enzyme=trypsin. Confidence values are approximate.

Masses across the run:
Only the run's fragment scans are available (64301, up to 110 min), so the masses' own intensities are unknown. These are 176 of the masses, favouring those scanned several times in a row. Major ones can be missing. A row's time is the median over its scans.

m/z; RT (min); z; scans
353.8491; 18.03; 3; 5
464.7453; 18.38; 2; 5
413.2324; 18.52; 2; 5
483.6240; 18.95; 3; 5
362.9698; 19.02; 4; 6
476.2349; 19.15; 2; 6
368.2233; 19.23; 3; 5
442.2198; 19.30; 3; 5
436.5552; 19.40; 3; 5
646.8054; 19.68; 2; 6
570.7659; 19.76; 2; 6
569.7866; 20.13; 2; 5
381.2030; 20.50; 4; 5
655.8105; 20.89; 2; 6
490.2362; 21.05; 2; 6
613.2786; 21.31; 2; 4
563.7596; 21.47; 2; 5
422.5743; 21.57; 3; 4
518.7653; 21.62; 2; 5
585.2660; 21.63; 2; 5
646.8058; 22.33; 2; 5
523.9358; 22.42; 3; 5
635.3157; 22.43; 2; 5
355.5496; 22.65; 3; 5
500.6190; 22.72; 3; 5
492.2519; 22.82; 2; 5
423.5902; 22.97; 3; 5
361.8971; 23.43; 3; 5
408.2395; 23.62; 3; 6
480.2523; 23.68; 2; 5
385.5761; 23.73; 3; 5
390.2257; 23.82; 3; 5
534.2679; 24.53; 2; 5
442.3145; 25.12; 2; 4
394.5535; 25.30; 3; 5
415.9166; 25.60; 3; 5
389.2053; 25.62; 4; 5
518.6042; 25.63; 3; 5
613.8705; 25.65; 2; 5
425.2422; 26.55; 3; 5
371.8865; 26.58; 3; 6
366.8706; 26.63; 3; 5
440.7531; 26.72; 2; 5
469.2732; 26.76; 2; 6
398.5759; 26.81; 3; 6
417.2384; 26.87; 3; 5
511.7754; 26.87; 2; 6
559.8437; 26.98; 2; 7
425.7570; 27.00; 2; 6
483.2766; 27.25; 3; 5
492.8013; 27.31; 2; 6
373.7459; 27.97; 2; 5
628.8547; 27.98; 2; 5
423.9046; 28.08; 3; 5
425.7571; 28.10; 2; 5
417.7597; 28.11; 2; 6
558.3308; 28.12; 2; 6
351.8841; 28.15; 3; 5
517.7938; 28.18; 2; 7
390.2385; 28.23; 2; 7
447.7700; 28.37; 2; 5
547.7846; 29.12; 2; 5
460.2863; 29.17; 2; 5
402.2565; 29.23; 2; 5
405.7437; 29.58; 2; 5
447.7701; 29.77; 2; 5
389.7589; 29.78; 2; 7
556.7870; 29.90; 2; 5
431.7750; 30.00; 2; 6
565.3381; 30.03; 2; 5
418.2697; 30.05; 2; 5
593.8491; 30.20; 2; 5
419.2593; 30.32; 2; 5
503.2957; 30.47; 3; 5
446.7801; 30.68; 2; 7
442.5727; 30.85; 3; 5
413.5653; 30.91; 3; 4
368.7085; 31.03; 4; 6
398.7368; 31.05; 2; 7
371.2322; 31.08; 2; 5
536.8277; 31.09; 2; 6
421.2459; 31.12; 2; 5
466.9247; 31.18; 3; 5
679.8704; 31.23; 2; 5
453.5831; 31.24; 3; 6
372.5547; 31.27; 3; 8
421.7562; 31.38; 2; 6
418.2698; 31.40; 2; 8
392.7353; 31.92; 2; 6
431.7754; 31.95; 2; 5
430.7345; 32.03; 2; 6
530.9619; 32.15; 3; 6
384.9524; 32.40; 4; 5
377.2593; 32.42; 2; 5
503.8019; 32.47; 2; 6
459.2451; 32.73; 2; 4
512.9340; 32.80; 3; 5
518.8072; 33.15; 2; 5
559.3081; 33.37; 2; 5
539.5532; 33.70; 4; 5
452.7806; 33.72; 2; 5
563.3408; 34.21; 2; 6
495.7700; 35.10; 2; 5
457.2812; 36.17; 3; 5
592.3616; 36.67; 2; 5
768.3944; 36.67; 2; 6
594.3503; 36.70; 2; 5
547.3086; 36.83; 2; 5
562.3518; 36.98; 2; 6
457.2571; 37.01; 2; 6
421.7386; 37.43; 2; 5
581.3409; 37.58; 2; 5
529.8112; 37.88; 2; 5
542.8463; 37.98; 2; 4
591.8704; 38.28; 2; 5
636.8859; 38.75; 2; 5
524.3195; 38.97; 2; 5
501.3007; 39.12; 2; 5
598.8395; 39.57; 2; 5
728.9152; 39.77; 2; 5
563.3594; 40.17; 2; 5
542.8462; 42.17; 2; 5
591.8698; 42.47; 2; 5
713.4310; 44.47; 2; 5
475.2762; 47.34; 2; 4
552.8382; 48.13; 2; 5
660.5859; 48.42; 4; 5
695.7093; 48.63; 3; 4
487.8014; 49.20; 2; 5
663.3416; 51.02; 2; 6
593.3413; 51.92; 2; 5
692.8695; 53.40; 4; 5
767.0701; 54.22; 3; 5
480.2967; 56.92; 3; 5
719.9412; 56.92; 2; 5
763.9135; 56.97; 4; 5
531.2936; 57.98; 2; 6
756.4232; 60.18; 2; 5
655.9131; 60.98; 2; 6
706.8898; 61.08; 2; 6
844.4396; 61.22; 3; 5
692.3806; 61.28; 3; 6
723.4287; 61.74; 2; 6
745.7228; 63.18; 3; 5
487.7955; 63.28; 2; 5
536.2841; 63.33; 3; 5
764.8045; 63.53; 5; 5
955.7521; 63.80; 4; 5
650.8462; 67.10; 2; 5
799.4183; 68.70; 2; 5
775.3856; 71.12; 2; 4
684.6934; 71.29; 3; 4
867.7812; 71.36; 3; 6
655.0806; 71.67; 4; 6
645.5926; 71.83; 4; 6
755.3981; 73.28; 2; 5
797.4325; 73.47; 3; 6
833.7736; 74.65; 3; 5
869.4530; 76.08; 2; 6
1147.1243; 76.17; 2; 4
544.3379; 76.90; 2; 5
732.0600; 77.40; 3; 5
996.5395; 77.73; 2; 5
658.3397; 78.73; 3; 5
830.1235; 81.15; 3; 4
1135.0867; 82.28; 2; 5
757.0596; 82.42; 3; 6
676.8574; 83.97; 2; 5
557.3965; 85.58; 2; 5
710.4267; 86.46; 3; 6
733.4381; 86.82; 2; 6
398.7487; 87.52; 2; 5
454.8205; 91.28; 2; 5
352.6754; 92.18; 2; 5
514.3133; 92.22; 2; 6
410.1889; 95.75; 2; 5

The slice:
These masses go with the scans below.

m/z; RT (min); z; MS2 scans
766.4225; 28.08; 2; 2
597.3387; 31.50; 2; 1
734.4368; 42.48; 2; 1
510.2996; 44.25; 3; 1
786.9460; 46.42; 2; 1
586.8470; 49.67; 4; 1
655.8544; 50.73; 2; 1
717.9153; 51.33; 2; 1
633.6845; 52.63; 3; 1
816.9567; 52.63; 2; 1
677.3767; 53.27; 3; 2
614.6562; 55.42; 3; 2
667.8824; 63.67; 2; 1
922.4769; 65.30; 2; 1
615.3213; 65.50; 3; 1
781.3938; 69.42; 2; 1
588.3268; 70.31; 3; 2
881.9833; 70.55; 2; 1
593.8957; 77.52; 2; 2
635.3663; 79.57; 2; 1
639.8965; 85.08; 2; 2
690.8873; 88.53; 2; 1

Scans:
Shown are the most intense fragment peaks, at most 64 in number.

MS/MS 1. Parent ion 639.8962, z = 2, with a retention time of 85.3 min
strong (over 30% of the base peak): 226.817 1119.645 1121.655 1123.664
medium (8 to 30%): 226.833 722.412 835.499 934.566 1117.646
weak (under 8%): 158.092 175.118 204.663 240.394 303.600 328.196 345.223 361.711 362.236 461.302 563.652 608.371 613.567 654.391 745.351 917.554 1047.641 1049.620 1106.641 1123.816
Peak annotations: 175.118: y1+ +R | 345.223: y3+ +LG | 917.554: y8+ | 362.236: b1+ +(+304.21)-G | 461.302: b2+ +V | 608.371: b3+ +F | 722.412: b4+ +N | 835.499: b5+ +L | 934.566: b6+ +V | 1047.641: b7+ +L | 158.092: y1-NH3+ | 328.196: y3-NH3+ | 654.391: y6-NH3+
Ranking:
1. (+304.21)-GVFNLVLGR: 0.99

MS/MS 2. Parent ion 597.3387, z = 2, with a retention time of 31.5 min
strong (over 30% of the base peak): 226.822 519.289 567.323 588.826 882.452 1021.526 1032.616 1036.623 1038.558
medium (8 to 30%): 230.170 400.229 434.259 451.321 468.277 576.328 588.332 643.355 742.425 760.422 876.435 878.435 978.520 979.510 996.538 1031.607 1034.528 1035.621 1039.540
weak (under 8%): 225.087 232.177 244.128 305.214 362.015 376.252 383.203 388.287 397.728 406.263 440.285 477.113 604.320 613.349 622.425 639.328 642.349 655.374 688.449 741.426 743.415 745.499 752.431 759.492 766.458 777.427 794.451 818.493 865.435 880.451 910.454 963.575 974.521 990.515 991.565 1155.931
Peak annotations: none made
Ranking: no peptide assigned

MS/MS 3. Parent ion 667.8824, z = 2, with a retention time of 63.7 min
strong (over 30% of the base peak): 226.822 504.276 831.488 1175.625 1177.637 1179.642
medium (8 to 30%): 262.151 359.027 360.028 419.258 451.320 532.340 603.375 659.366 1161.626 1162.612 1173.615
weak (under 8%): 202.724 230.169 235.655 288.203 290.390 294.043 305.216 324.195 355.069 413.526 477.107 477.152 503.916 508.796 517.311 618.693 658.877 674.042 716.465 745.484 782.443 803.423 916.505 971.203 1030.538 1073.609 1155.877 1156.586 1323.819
Peak annotations: 262.151: y2+ +SR | 504.276: y4+ +IE | 803.423: y7+ +ALN(+0.98) | 916.505: y8+ +L | 419.258: b1+ +(+304.21)-N | 532.340: b2+ +L | 603.375: b3+ +A | 716.465: b4+ +L | 831.488: b5+ +N(+0.98) | 1073.609: b7+ +IE | 658.877: precursor-H2O++ | 659.366: precursor-NH3++ | 305.216: tag ion
Ranking:
1. (+304.21)-NLALN(+0.98)IESR: 0.99

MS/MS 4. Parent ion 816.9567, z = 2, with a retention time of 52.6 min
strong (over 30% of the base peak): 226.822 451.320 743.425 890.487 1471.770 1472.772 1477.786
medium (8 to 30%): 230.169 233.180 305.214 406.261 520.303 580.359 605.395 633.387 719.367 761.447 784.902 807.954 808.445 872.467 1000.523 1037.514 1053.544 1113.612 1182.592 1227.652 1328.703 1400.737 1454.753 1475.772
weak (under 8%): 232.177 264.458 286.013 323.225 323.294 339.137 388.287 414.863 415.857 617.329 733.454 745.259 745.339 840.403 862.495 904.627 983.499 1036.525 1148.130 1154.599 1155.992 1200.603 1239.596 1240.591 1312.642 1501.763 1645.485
Peak annotations: 451.320: y1+ +K(+304.21) | 580.359: y2+ +E | 743.425: y3+ +Y | 872.467: y4+ +E | 1000.523: y5+ +Q | 1113.612: y6+ +L | 1227.652: y7+ +N | 406.261: b1+ +(+304.21)-T | 520.303: b2+ +N | 633.387: b3+ +L | 761.447: b4+ +Q | 890.487: b5+ +E | 1053.544: b6+ +Y | 1182.592: b7+ +E | 983.499: y5-NH3+ | 1036.525: b6-NH3+ | 605.395: a3+ | 733.454: a4+ | 862.495: a5+ | 1154.599: a7+ | 807.954: precursor-H2O++ | 808.445: precursor-NH3++ | 305.214: tag ion
Ranking:
1. (+304.21)-TNLQEYEK(+304.21): 0.99

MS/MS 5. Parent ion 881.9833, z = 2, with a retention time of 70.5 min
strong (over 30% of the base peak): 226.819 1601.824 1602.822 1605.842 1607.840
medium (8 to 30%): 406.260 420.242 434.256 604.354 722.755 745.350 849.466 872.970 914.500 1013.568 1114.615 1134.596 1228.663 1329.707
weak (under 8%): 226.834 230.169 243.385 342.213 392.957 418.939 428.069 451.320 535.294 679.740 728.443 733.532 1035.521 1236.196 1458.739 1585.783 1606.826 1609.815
Peak annotations: 728.443: y7+ | 914.500: y9+ +GE | 1013.568: y10+ +V | 1114.615: y11+ +T | 1228.663: y12+ +N | 1329.707: y13+ +T | 434.256: b1+ +(+304.21)-E | 535.294: b2+ +T | 849.466: b5+ +NTV | 1035.521: b7+ +GE | 1134.596: b8+ +V | 342.213: y3-NH3+ | 420.242: y8-H2O++ | 406.260: a1+ | 872.970: precursor-H2O++
Ranking:
1. (+304.21)-ETNTVGEVAQALAR: 0.99

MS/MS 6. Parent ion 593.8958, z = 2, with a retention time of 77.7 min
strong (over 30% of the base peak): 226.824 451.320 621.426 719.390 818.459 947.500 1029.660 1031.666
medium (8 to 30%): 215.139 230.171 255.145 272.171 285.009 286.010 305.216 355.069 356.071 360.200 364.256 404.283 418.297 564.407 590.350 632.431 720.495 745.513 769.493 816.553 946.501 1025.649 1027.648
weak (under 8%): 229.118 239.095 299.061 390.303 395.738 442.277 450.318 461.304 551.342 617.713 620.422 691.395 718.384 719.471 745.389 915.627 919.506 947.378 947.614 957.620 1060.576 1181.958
Peak annotations: 272.171: y2+ +PR | 442.277: y4+ +AV | 769.493: y7+ +ITI | 418.297: b1+ +(+304.21)-L | 632.431: b3+ +IT | 745.513: b4+ +I | 816.553: b5+ +A | 915.627: b6+ +V | 255.145: y2-NH3+ | 390.303: a1+ | 305.216: tag ion
Ranking:
1. (+304.21)-LITIAVPR: 0.90
Probably mixed in: (+304.21)-VGEEVEIVGIK(+304.21) [z=3] - 451.320: y1+ | 461.304: b2+ | 564.407: y2+ | 590.350: b3+ | 621.426: y3+ | 719.390: b4+ | 720.495: y4+ | 818.459: b5+ | 947.500: b6+ | 1060.576: b7+

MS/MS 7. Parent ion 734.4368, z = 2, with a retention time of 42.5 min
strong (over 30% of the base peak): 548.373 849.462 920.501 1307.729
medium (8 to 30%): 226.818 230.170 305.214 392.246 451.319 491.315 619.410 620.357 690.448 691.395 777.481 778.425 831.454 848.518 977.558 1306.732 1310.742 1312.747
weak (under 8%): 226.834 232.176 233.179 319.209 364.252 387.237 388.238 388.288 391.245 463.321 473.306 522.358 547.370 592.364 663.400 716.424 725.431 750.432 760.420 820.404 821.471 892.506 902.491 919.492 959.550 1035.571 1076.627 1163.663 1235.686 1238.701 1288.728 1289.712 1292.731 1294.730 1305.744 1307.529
Peak annotations: 451.319: y1+ +K(+304.21) | 548.373: y2+ +P | 619.410: y3+ +A | 690.448: y4+ +A | 777.481: y5+ +S | 848.518: y6+ +A | 977.558: y7+ +E | 1076.627: y8+ +V | 392.246: b1+ +(+304.21)-S | 491.315: b2+ +V | 620.357: b3+ +E | 691.395: b4+ +A | 778.425: b5+ +S | 849.462: b6+ +A | 920.501: b7+ +A | 959.550: y7-H2O+ | 473.306: b2-H2O+ | 760.420: b5-H2O+ | 831.454: b6-H2O+ | 902.491: b7-H2O+ | 364.252: a1+ | 463.321: a2+ | 592.364: a3+ | 663.400: a4+ | 750.432: a5+ | 821.471: a6+ | 892.506: a7+ | 725.431: precursor-H2O++ | 305.214: tag ion
Ranking:
1. (+304.21)-SVEASAAPK(+304.21): 0.99

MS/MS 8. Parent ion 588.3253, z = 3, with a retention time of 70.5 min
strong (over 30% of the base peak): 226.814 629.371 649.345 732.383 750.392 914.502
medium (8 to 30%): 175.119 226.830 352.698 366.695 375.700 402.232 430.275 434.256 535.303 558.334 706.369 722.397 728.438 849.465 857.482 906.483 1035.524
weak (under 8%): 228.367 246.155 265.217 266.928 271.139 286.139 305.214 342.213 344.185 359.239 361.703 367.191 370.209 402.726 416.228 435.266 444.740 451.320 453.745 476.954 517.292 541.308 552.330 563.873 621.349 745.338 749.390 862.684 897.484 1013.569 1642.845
The same neutral mass as scan 5, in a different charge state and at about the same time. Shared peaks include scan 5's b1+, b2+, b5+, b7+, y7+, y9+ and y10+.
Peak annotations: 175.119: y1+ +R | 246.155: y2+ +A | 359.239: y3+ +L | 430.275: y4+ +A | 558.334: y5+ +Q | 629.371: y6+ +A | 728.438: y7+ +V | 857.482: y8+ +E | 914.502: y9+ +G | 1013.569: y10+ +V | 434.256: b1+ +(+304.21)-E | 535.303: b2+ +T | 649.345: b3+ +N | 750.392: b4+ +T | 849.465: b5+ +V | 906.483: b6+ +G | 1035.524: b7+ +E | 342.213: y3-NH3+ | 541.308: y5-NH3+ | 897.484: y9-NH3+ | 517.292: b2-H2O+ | 732.383: b4-H2O+ | 621.349: a3+ | 722.397: a4+ | 271.139: internal-AQA | 286.139: internal-VGE | 370.209: internal-VAQA | 305.214: tag ion
Ranking:
1. (+304.21)-ETNTVGEVAQALAR: 0.99

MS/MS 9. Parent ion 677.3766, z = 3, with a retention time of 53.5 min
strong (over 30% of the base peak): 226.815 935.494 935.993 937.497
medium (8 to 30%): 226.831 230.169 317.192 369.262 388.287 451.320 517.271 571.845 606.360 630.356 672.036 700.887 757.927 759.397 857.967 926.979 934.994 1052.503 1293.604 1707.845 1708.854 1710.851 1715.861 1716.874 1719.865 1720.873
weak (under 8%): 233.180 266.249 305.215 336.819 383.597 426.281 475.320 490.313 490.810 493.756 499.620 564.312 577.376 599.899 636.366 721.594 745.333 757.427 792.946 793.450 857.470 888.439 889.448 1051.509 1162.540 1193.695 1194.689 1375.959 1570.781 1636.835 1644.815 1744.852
Peak annotations: 317.192: y3+ +AAR | 517.271: y5+ +AQ(+0.98) | 630.356: y6+ +I | 759.397: y7+ +E | 888.439: y8+ +E | 1051.509: y9+ +Y | 1293.604: y11+ +NQ | 369.262: b1++ +(+304.21)-K(+304.21) | 426.281: b2++ +N | 490.313: b3++ +Q | 571.845: b4++ +Y | 636.366: b5++ +E | 700.887: b6++ +E | 757.427: b7++ +I | 792.946: b8++ +A | 857.470: b9++ +Q(+0.98) | 1162.540: y10-NH3+ | 305.215: tag ion | 757.927: b7++ isotope | 793.450: b8++ isotope | 857.967: b9++ isotope | 889.448: y8+ isotope | 1052.503: y9+ isotope
Ranking:
1. (+304.21)-K(+304.21)NQYEEIAQ(+0.98)AAR: 0.99

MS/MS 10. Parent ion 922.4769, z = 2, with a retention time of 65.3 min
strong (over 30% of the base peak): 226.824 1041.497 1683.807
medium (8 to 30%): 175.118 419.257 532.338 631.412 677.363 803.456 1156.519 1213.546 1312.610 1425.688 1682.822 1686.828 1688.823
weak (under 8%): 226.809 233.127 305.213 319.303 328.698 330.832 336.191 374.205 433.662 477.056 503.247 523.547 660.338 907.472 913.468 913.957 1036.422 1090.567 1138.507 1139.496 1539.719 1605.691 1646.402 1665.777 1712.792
Peak annotations: 175.118: y1+ +R | 677.363: y5+ | 1041.497: y8+ +NYS | 1156.519: y9+ +N(+0.98) | 1213.546: y10+ +G | 1312.610: y11+ +V | 1425.688: y12+ +L | 419.257: b1+ +(+304.21)-N | 532.338: b2+ +L | 631.412: b3+ +V | 803.456: b5+ +GN(+0.98) | 660.338: y5-NH3+ | 1138.507: y9-H2O+ | 1139.496: y9-NH3+ | 913.468: precursor-H2O++ | 913.957: precursor-NH3++ | 374.205: internal-PYL | 503.247: internal-PYLE | 305.213: tag ion
Ranking:
1. (+304.21)-NLVGN(+0.98)NYSPYLER: 0.99

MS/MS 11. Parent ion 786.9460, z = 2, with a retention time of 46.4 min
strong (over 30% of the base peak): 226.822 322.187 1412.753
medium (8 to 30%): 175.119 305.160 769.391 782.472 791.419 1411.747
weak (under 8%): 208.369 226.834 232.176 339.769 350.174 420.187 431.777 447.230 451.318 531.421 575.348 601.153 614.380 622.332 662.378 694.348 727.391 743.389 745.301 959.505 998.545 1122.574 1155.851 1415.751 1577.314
Peak annotations: 451.318: y1+ +K(+304.21) | 614.380: y2+ +Y | 782.472: y4+ +PA | 998.545: y6+ +SE | 575.348: b4+ | 662.378: b5+ +S | 791.419: b6+ +E | 959.505: b8+ +PA | 1122.574: b9+ +Y
Ranking:
1. (+304.21)-GGGVSEPAYK(+304.21): 0.99

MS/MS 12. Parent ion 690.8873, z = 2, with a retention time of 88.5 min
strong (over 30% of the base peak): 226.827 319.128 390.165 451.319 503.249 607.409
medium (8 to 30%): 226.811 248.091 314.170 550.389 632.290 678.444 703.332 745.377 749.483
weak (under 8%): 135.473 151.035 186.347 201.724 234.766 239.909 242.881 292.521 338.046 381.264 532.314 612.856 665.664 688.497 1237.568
Peak annotations: none made
Ranking: unidentified

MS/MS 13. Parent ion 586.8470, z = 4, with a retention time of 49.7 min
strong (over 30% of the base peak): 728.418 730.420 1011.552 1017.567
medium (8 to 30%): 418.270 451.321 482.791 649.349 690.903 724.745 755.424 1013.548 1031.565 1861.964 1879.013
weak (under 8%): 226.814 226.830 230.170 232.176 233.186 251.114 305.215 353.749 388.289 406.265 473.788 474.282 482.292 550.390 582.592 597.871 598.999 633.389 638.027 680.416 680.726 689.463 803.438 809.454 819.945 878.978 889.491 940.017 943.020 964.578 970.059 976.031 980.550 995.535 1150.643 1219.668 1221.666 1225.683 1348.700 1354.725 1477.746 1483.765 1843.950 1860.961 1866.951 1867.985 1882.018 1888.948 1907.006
Peak annotations: 451.321: y1+ +K(+304.21) | 550.390: y2+ +V | 353.749: y3++ +R | 418.270: y4++ +E | 964.578: y5+ +E | 482.791: y5++ | 1150.643: y7+ +AD | 970.059: y11++ | 406.265: b1+ +(+304.21)-T | 649.349: b3+ +NE | 597.871: b5++ +LK(+304.21) | 633.389: b6++ +A | 690.903: b7++ +D | 755.424: b8++ +E | 819.945: b9++ +E | 598.999: b10+++ +R | 689.463: y3-NH3+ | 473.788: y5-H2O++ | 474.282: y5-NH3++ | 889.491: b10-NH3++ | 582.592: precursor-NH3++++ | 305.215: tag ion
Ranking:
1. (+304.21)-TNELK(+304.21)ADEERVK(+304.21): 0.99

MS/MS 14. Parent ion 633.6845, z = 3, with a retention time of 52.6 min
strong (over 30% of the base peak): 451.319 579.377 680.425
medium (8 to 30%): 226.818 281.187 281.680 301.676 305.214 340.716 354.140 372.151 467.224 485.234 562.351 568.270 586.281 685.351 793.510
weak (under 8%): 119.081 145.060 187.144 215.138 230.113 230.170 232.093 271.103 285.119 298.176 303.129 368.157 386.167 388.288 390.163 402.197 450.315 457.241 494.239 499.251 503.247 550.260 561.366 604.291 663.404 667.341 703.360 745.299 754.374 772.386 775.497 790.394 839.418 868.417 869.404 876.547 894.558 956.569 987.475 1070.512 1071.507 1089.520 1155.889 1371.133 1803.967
Peak annotations: 451.319: y1+ +K(+304.21) | 579.377: y2+ +Q | 680.425: y3+ +T | 340.716: y3++ | 793.510: y4+ +L | 894.558: y5+ +T | 145.060: b2+ +SG | 232.093: b3+ +S | 390.163: b5+ +GT | 503.247: b6+ +L | 604.291: b7+ +T | 703.360: b8+ +V | 790.394: b9+ +S | 561.366: y2-H2O+ | 562.351: y2-NH3+ | 281.680: y2-NH3++ | 663.404: y3-NH3+ | 775.497: y4-H2O+ | 876.547: y5-H2O+ | 271.103: b4-H2O+ | 372.151: b5-H2O+ | 485.234: b6-H2O+ | 586.281: b7-H2O+ | 685.351: b8-H2O+ | 772.386: b9-H2O+ | 987.475: b11-H2O+ | 187.144: internal-TL-CO | 215.138: internal-TL | 230.113: internal-TQ | 285.119: internal-SNT-H2O | 303.129: internal-SNT | 402.197: internal-TVSN | 305.214: tag ion
Ranking:
1. SGSGTLTVSNTTLTQK(+304.21): 0.99

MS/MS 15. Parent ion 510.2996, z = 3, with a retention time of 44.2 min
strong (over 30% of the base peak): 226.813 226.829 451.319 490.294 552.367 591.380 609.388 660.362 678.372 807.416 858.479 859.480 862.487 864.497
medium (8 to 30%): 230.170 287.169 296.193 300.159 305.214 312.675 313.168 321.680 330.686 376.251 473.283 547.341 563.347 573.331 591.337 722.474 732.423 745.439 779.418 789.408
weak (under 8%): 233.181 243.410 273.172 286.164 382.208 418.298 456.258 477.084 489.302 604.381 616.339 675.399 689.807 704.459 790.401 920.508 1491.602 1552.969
Peak annotations: 451.319: y1+ +K(+304.21) | 552.367: y2+ +T | 609.388: y3+ +G | 722.474: y4+ +I | 376.251: b1+ +(+304.21)-A | 490.294: b2+ +N | 591.337: b3+ +T | 678.372: b4+ +S | 807.416: b5+ +E | 920.508: b6+ +I | 591.380: y3-H2O+ | 296.193: y3-H2O++ | 704.459: y4-H2O+ | 573.331: b3-H2O+ | 660.362: b4-H2O+ | 789.408: b5-H2O+ | 563.347: a3+ | 779.418: a5+ | 305.214: tag ion
Ranking:
1. (+304.21)-ANTSEIGTK(+304.21): 0.99

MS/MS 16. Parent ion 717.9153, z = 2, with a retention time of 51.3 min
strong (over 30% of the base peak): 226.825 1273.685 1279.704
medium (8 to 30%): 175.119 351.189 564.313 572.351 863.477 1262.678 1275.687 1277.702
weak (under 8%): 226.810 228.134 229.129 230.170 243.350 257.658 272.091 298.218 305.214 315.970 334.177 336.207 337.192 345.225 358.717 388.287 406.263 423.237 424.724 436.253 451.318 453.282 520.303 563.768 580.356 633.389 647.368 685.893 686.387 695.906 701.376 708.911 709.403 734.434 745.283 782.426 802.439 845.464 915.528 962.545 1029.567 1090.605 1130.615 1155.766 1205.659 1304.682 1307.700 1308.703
Peak annotations: 175.119: y1+ +R | 345.225: y3+ +VA | 572.351: y5+ +VQ | 802.439: y7+ +TE | 915.528: y8+ +L | 1029.567: y9+ +N | 406.263: b1+ +(+304.21)-T | 520.303: b2+ +N | 633.389: b3+ +L | 734.434: b4+ +T | 863.477: b5+ +E | 962.545: b6+ +V | 1090.605: b7+ +Q | 229.129: y2-NH3+ | 845.464: b5-H2O+ | 708.911: precursor-H2O++ | 709.403: precursor-NH3++ | 305.214: tag ion
Ranking:
1. (+304.21)-TNLTEVQVAR: 0.99

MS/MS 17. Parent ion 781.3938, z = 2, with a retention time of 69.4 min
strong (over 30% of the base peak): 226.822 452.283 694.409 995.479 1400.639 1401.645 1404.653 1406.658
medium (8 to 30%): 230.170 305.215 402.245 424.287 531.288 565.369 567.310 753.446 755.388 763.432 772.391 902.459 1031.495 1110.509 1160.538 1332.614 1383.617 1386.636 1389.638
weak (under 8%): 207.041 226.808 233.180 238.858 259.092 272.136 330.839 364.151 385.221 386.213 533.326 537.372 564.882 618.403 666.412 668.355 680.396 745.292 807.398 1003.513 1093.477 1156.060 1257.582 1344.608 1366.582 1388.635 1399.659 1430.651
Peak annotations: 402.245: y3+ +LNR | 531.288: y4+ +E | 807.398: y6+ +FE | 995.479: y8+ +TS | 1110.509: y9+ +D | 452.283: b1+ +(+304.21)-F | 567.310: b2+ +D | 668.355: b3+ +T | 755.388: b4+ +S | 902.459: b5+ +F | 1031.495: b6+ +E | 1160.538: b7+ +E | 272.136: y2-NH3+ | 385.221: y3-NH3+ | 1093.477: y9-NH3+ | 424.287: a1+ | 772.391: precursor-H2O++ | 364.151: internal-SFE | 305.215: tag ion
Ranking:
1. (+304.21)-FDTSFEELNR: 0.99

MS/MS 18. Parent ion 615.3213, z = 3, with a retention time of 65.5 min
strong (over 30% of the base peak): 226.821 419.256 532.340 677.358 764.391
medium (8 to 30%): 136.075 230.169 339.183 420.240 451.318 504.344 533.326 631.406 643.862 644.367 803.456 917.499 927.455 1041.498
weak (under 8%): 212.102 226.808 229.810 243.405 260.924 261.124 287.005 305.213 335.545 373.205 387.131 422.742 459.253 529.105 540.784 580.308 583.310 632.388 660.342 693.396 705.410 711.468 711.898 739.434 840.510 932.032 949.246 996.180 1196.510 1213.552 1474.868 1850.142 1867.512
The same neutral mass as scan 10, in a different charge state and at about the same time. Recurring here: that scan's b1+, b2+, b3+, b5+, y5+, y8+ and y10+.
Peak annotations: 580.308: y4+ | 677.358: y5+ +P | 339.183: y5++ | 764.391: y6+ +S | 927.455: y7+ +Y | 1041.498: y8+ +N | 1213.552: y10+ +GN(+0.98) | 419.256: b1+ +(+304.21)-N | 532.340: b2+ +L | 631.406: b3+ +V | 803.456: b5+ +GN(+0.98) | 917.499: b6+ +N | 1196.510: y10-NH3+ | 504.344: a2+ | 261.124: internal-PY | 136.075: imm(Y) | 305.213: tag ion
Ranking:
1. (+304.21)-NLVGN(+0.98)NYSPYLER: 0.95

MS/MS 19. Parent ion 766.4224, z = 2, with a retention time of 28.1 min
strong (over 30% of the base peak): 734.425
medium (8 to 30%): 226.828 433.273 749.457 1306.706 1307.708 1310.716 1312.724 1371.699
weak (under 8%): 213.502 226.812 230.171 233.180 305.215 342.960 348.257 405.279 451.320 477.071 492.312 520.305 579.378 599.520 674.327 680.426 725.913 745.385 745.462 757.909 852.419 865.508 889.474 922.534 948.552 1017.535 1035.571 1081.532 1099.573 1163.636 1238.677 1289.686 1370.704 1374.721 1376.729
Peak annotations: 451.320: y1+ +K(+304.21) | 579.378: y2+ +Q | 680.426: y3+ +T | 865.508: y5+ +GQ | 1099.573: y7+ +SM(+15.99) | 433.273: b1+ +(+304.21)-Q | 520.305: b2+ +S | 852.419: b5+ +M(+15.99)GQ | 1081.532: b7+ +TQ | 1035.571: y7-CH4SO+ | 889.474: b6-CH4SO+ | 1017.535: b7-CH4SO+ | 405.279: a1+ | 492.312: a2+ | 734.425: precursor-CH4SO++ | 757.909: precursor-NH3++ | 305.215: tag ion
Ranking:
1. (+304.21)-QSM(+15.99)GQTQK(+304.21): 0.99

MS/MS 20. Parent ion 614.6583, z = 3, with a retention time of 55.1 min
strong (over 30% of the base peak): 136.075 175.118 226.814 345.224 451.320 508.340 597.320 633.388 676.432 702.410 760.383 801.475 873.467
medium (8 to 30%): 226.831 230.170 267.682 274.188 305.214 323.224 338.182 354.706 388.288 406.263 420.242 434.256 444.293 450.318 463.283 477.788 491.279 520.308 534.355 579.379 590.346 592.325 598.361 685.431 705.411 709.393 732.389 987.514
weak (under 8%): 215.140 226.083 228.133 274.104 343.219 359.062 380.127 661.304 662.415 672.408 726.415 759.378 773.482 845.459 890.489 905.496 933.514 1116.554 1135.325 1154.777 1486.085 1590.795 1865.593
Peak annotations: 451.320: y1+ +K(+304.21) | 598.361: y2+ +M(+15.99) | 726.415: y3+ +Q | 434.256: b1+ +(+304.21)-E | 597.320: b2+ +Y | 760.383: b3+ +Y | 873.467: b4+ +L | 987.514: b5+ +N | 1116.554: b6+ +E | 534.355: y2-CH4SO+ | 662.415: y3-CH4SO+ | 709.393: y3-NH3+ | 905.496: y5-CH4SO+ | 406.263: a1+ | 732.389: a3+ | 136.075: imm(Y) | 305.214: tag ion
Ranking:
1. (+304.21)-EYYLNEQM(+15.99)K(+304.21): 0.99

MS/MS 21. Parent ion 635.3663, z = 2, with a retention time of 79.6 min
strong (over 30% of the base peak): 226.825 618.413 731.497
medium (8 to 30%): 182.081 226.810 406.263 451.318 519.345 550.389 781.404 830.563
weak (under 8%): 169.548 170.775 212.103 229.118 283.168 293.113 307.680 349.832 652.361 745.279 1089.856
Peak annotations: 182.081: y1+ +Y | 406.263: b1+ +(+304.21)-T | 519.345: b2+ +I | 618.413: b3+ +V | 731.497: b4+ +I | 830.563: b5+ +V | 293.113: y2-H2O+ | 229.118: internal-VE
Ranking:
1. (+304.21)-TIVIVEEY: 0.90

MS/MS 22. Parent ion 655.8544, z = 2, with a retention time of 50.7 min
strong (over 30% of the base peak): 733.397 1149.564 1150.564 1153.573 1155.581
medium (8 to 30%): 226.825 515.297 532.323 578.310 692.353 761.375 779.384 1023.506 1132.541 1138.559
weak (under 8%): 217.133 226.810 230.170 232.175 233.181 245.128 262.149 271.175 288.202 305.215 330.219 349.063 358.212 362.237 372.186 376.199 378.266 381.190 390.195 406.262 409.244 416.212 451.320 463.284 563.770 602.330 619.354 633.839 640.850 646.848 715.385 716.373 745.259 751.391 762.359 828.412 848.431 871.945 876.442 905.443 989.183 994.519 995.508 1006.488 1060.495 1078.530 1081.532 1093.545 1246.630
Peak annotations: 288.202: y2+ +IR | 532.323: y4+ +PF | 619.354: y5+ +S | 733.397: y6+ +N | 848.431: y7+ +D | 905.443: y8+ +G | 406.262: b1+ +(+304.21)-T | 463.284: b2+ +G | 578.310: b3+ +D | 692.353: b4+ +N | 779.384: b5+ +S | 876.442: b6+ +P | 1023.506: b7+ +F | 271.175: y2-NH3+ | 515.297: y4-NH3+ | 602.330: y5-NH3+ | 715.385: y6-H2O+ | 716.373: y6-NH3+ | 761.375: b5-H2O+ | 762.359: b5-NH3+ | 1006.488: b7-NH3+ | 378.266: a1+ | 751.391: a5+ | 995.508: a7+ | 646.848: precursor-H2O++ | 358.212: internal-PFI | 305.215: tag ion
Ranking:
1. (+304.21)-TGDNSPFIR: 0.99

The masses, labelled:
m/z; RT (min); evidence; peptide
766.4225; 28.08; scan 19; (+304.21)-QSM(+15.99)GQTQK(+304.21)
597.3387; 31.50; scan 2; unknown
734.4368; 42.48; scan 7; (+304.21)-SVEASAAPK(+304.21)
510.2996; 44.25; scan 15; (+304.21)-ANTSEIGTK(+304.21)
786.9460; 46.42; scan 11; (+304.21)-GGGVSEPAYK(+304.21)
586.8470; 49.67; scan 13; (+304.21)-TNELK(+304.21)ADEERVK(+304.21)
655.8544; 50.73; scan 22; (+304.21)-TGDNSPFIR
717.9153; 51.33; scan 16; (+304.21)-TNLTEVQVAR
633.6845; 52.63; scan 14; SGSGTLTVSNTTLTQK(+304.21)
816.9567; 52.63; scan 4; (+304.21)-TNLQEYEK(+304.21)
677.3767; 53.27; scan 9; (+304.21)-K(+304.21)NQYEEIAQ(+0.98)AAR
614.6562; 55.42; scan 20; (+304.21)-EYYLNEQM(+15.99)K(+304.21)
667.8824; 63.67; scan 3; (+304.21)-NLALN(+0.98)IESR
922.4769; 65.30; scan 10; (+304.21)-NLVGN(+0.98)NYSPYLER
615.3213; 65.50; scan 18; (+304.21)-NLVGN(+0.98)NYSPYLER
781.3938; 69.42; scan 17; (+304.21)-FDTSFEELNR
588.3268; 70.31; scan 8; (+304.21)-ETNTVGEVAQALAR
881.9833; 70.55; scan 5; (+304.21)-ETNTVGEVAQALAR
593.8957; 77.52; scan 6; (+304.21)-LITIAVPR
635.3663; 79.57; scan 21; (+304.21)-TIVIVEEY
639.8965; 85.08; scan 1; (+304.21)-GVFNLVLGR
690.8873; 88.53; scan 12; unknown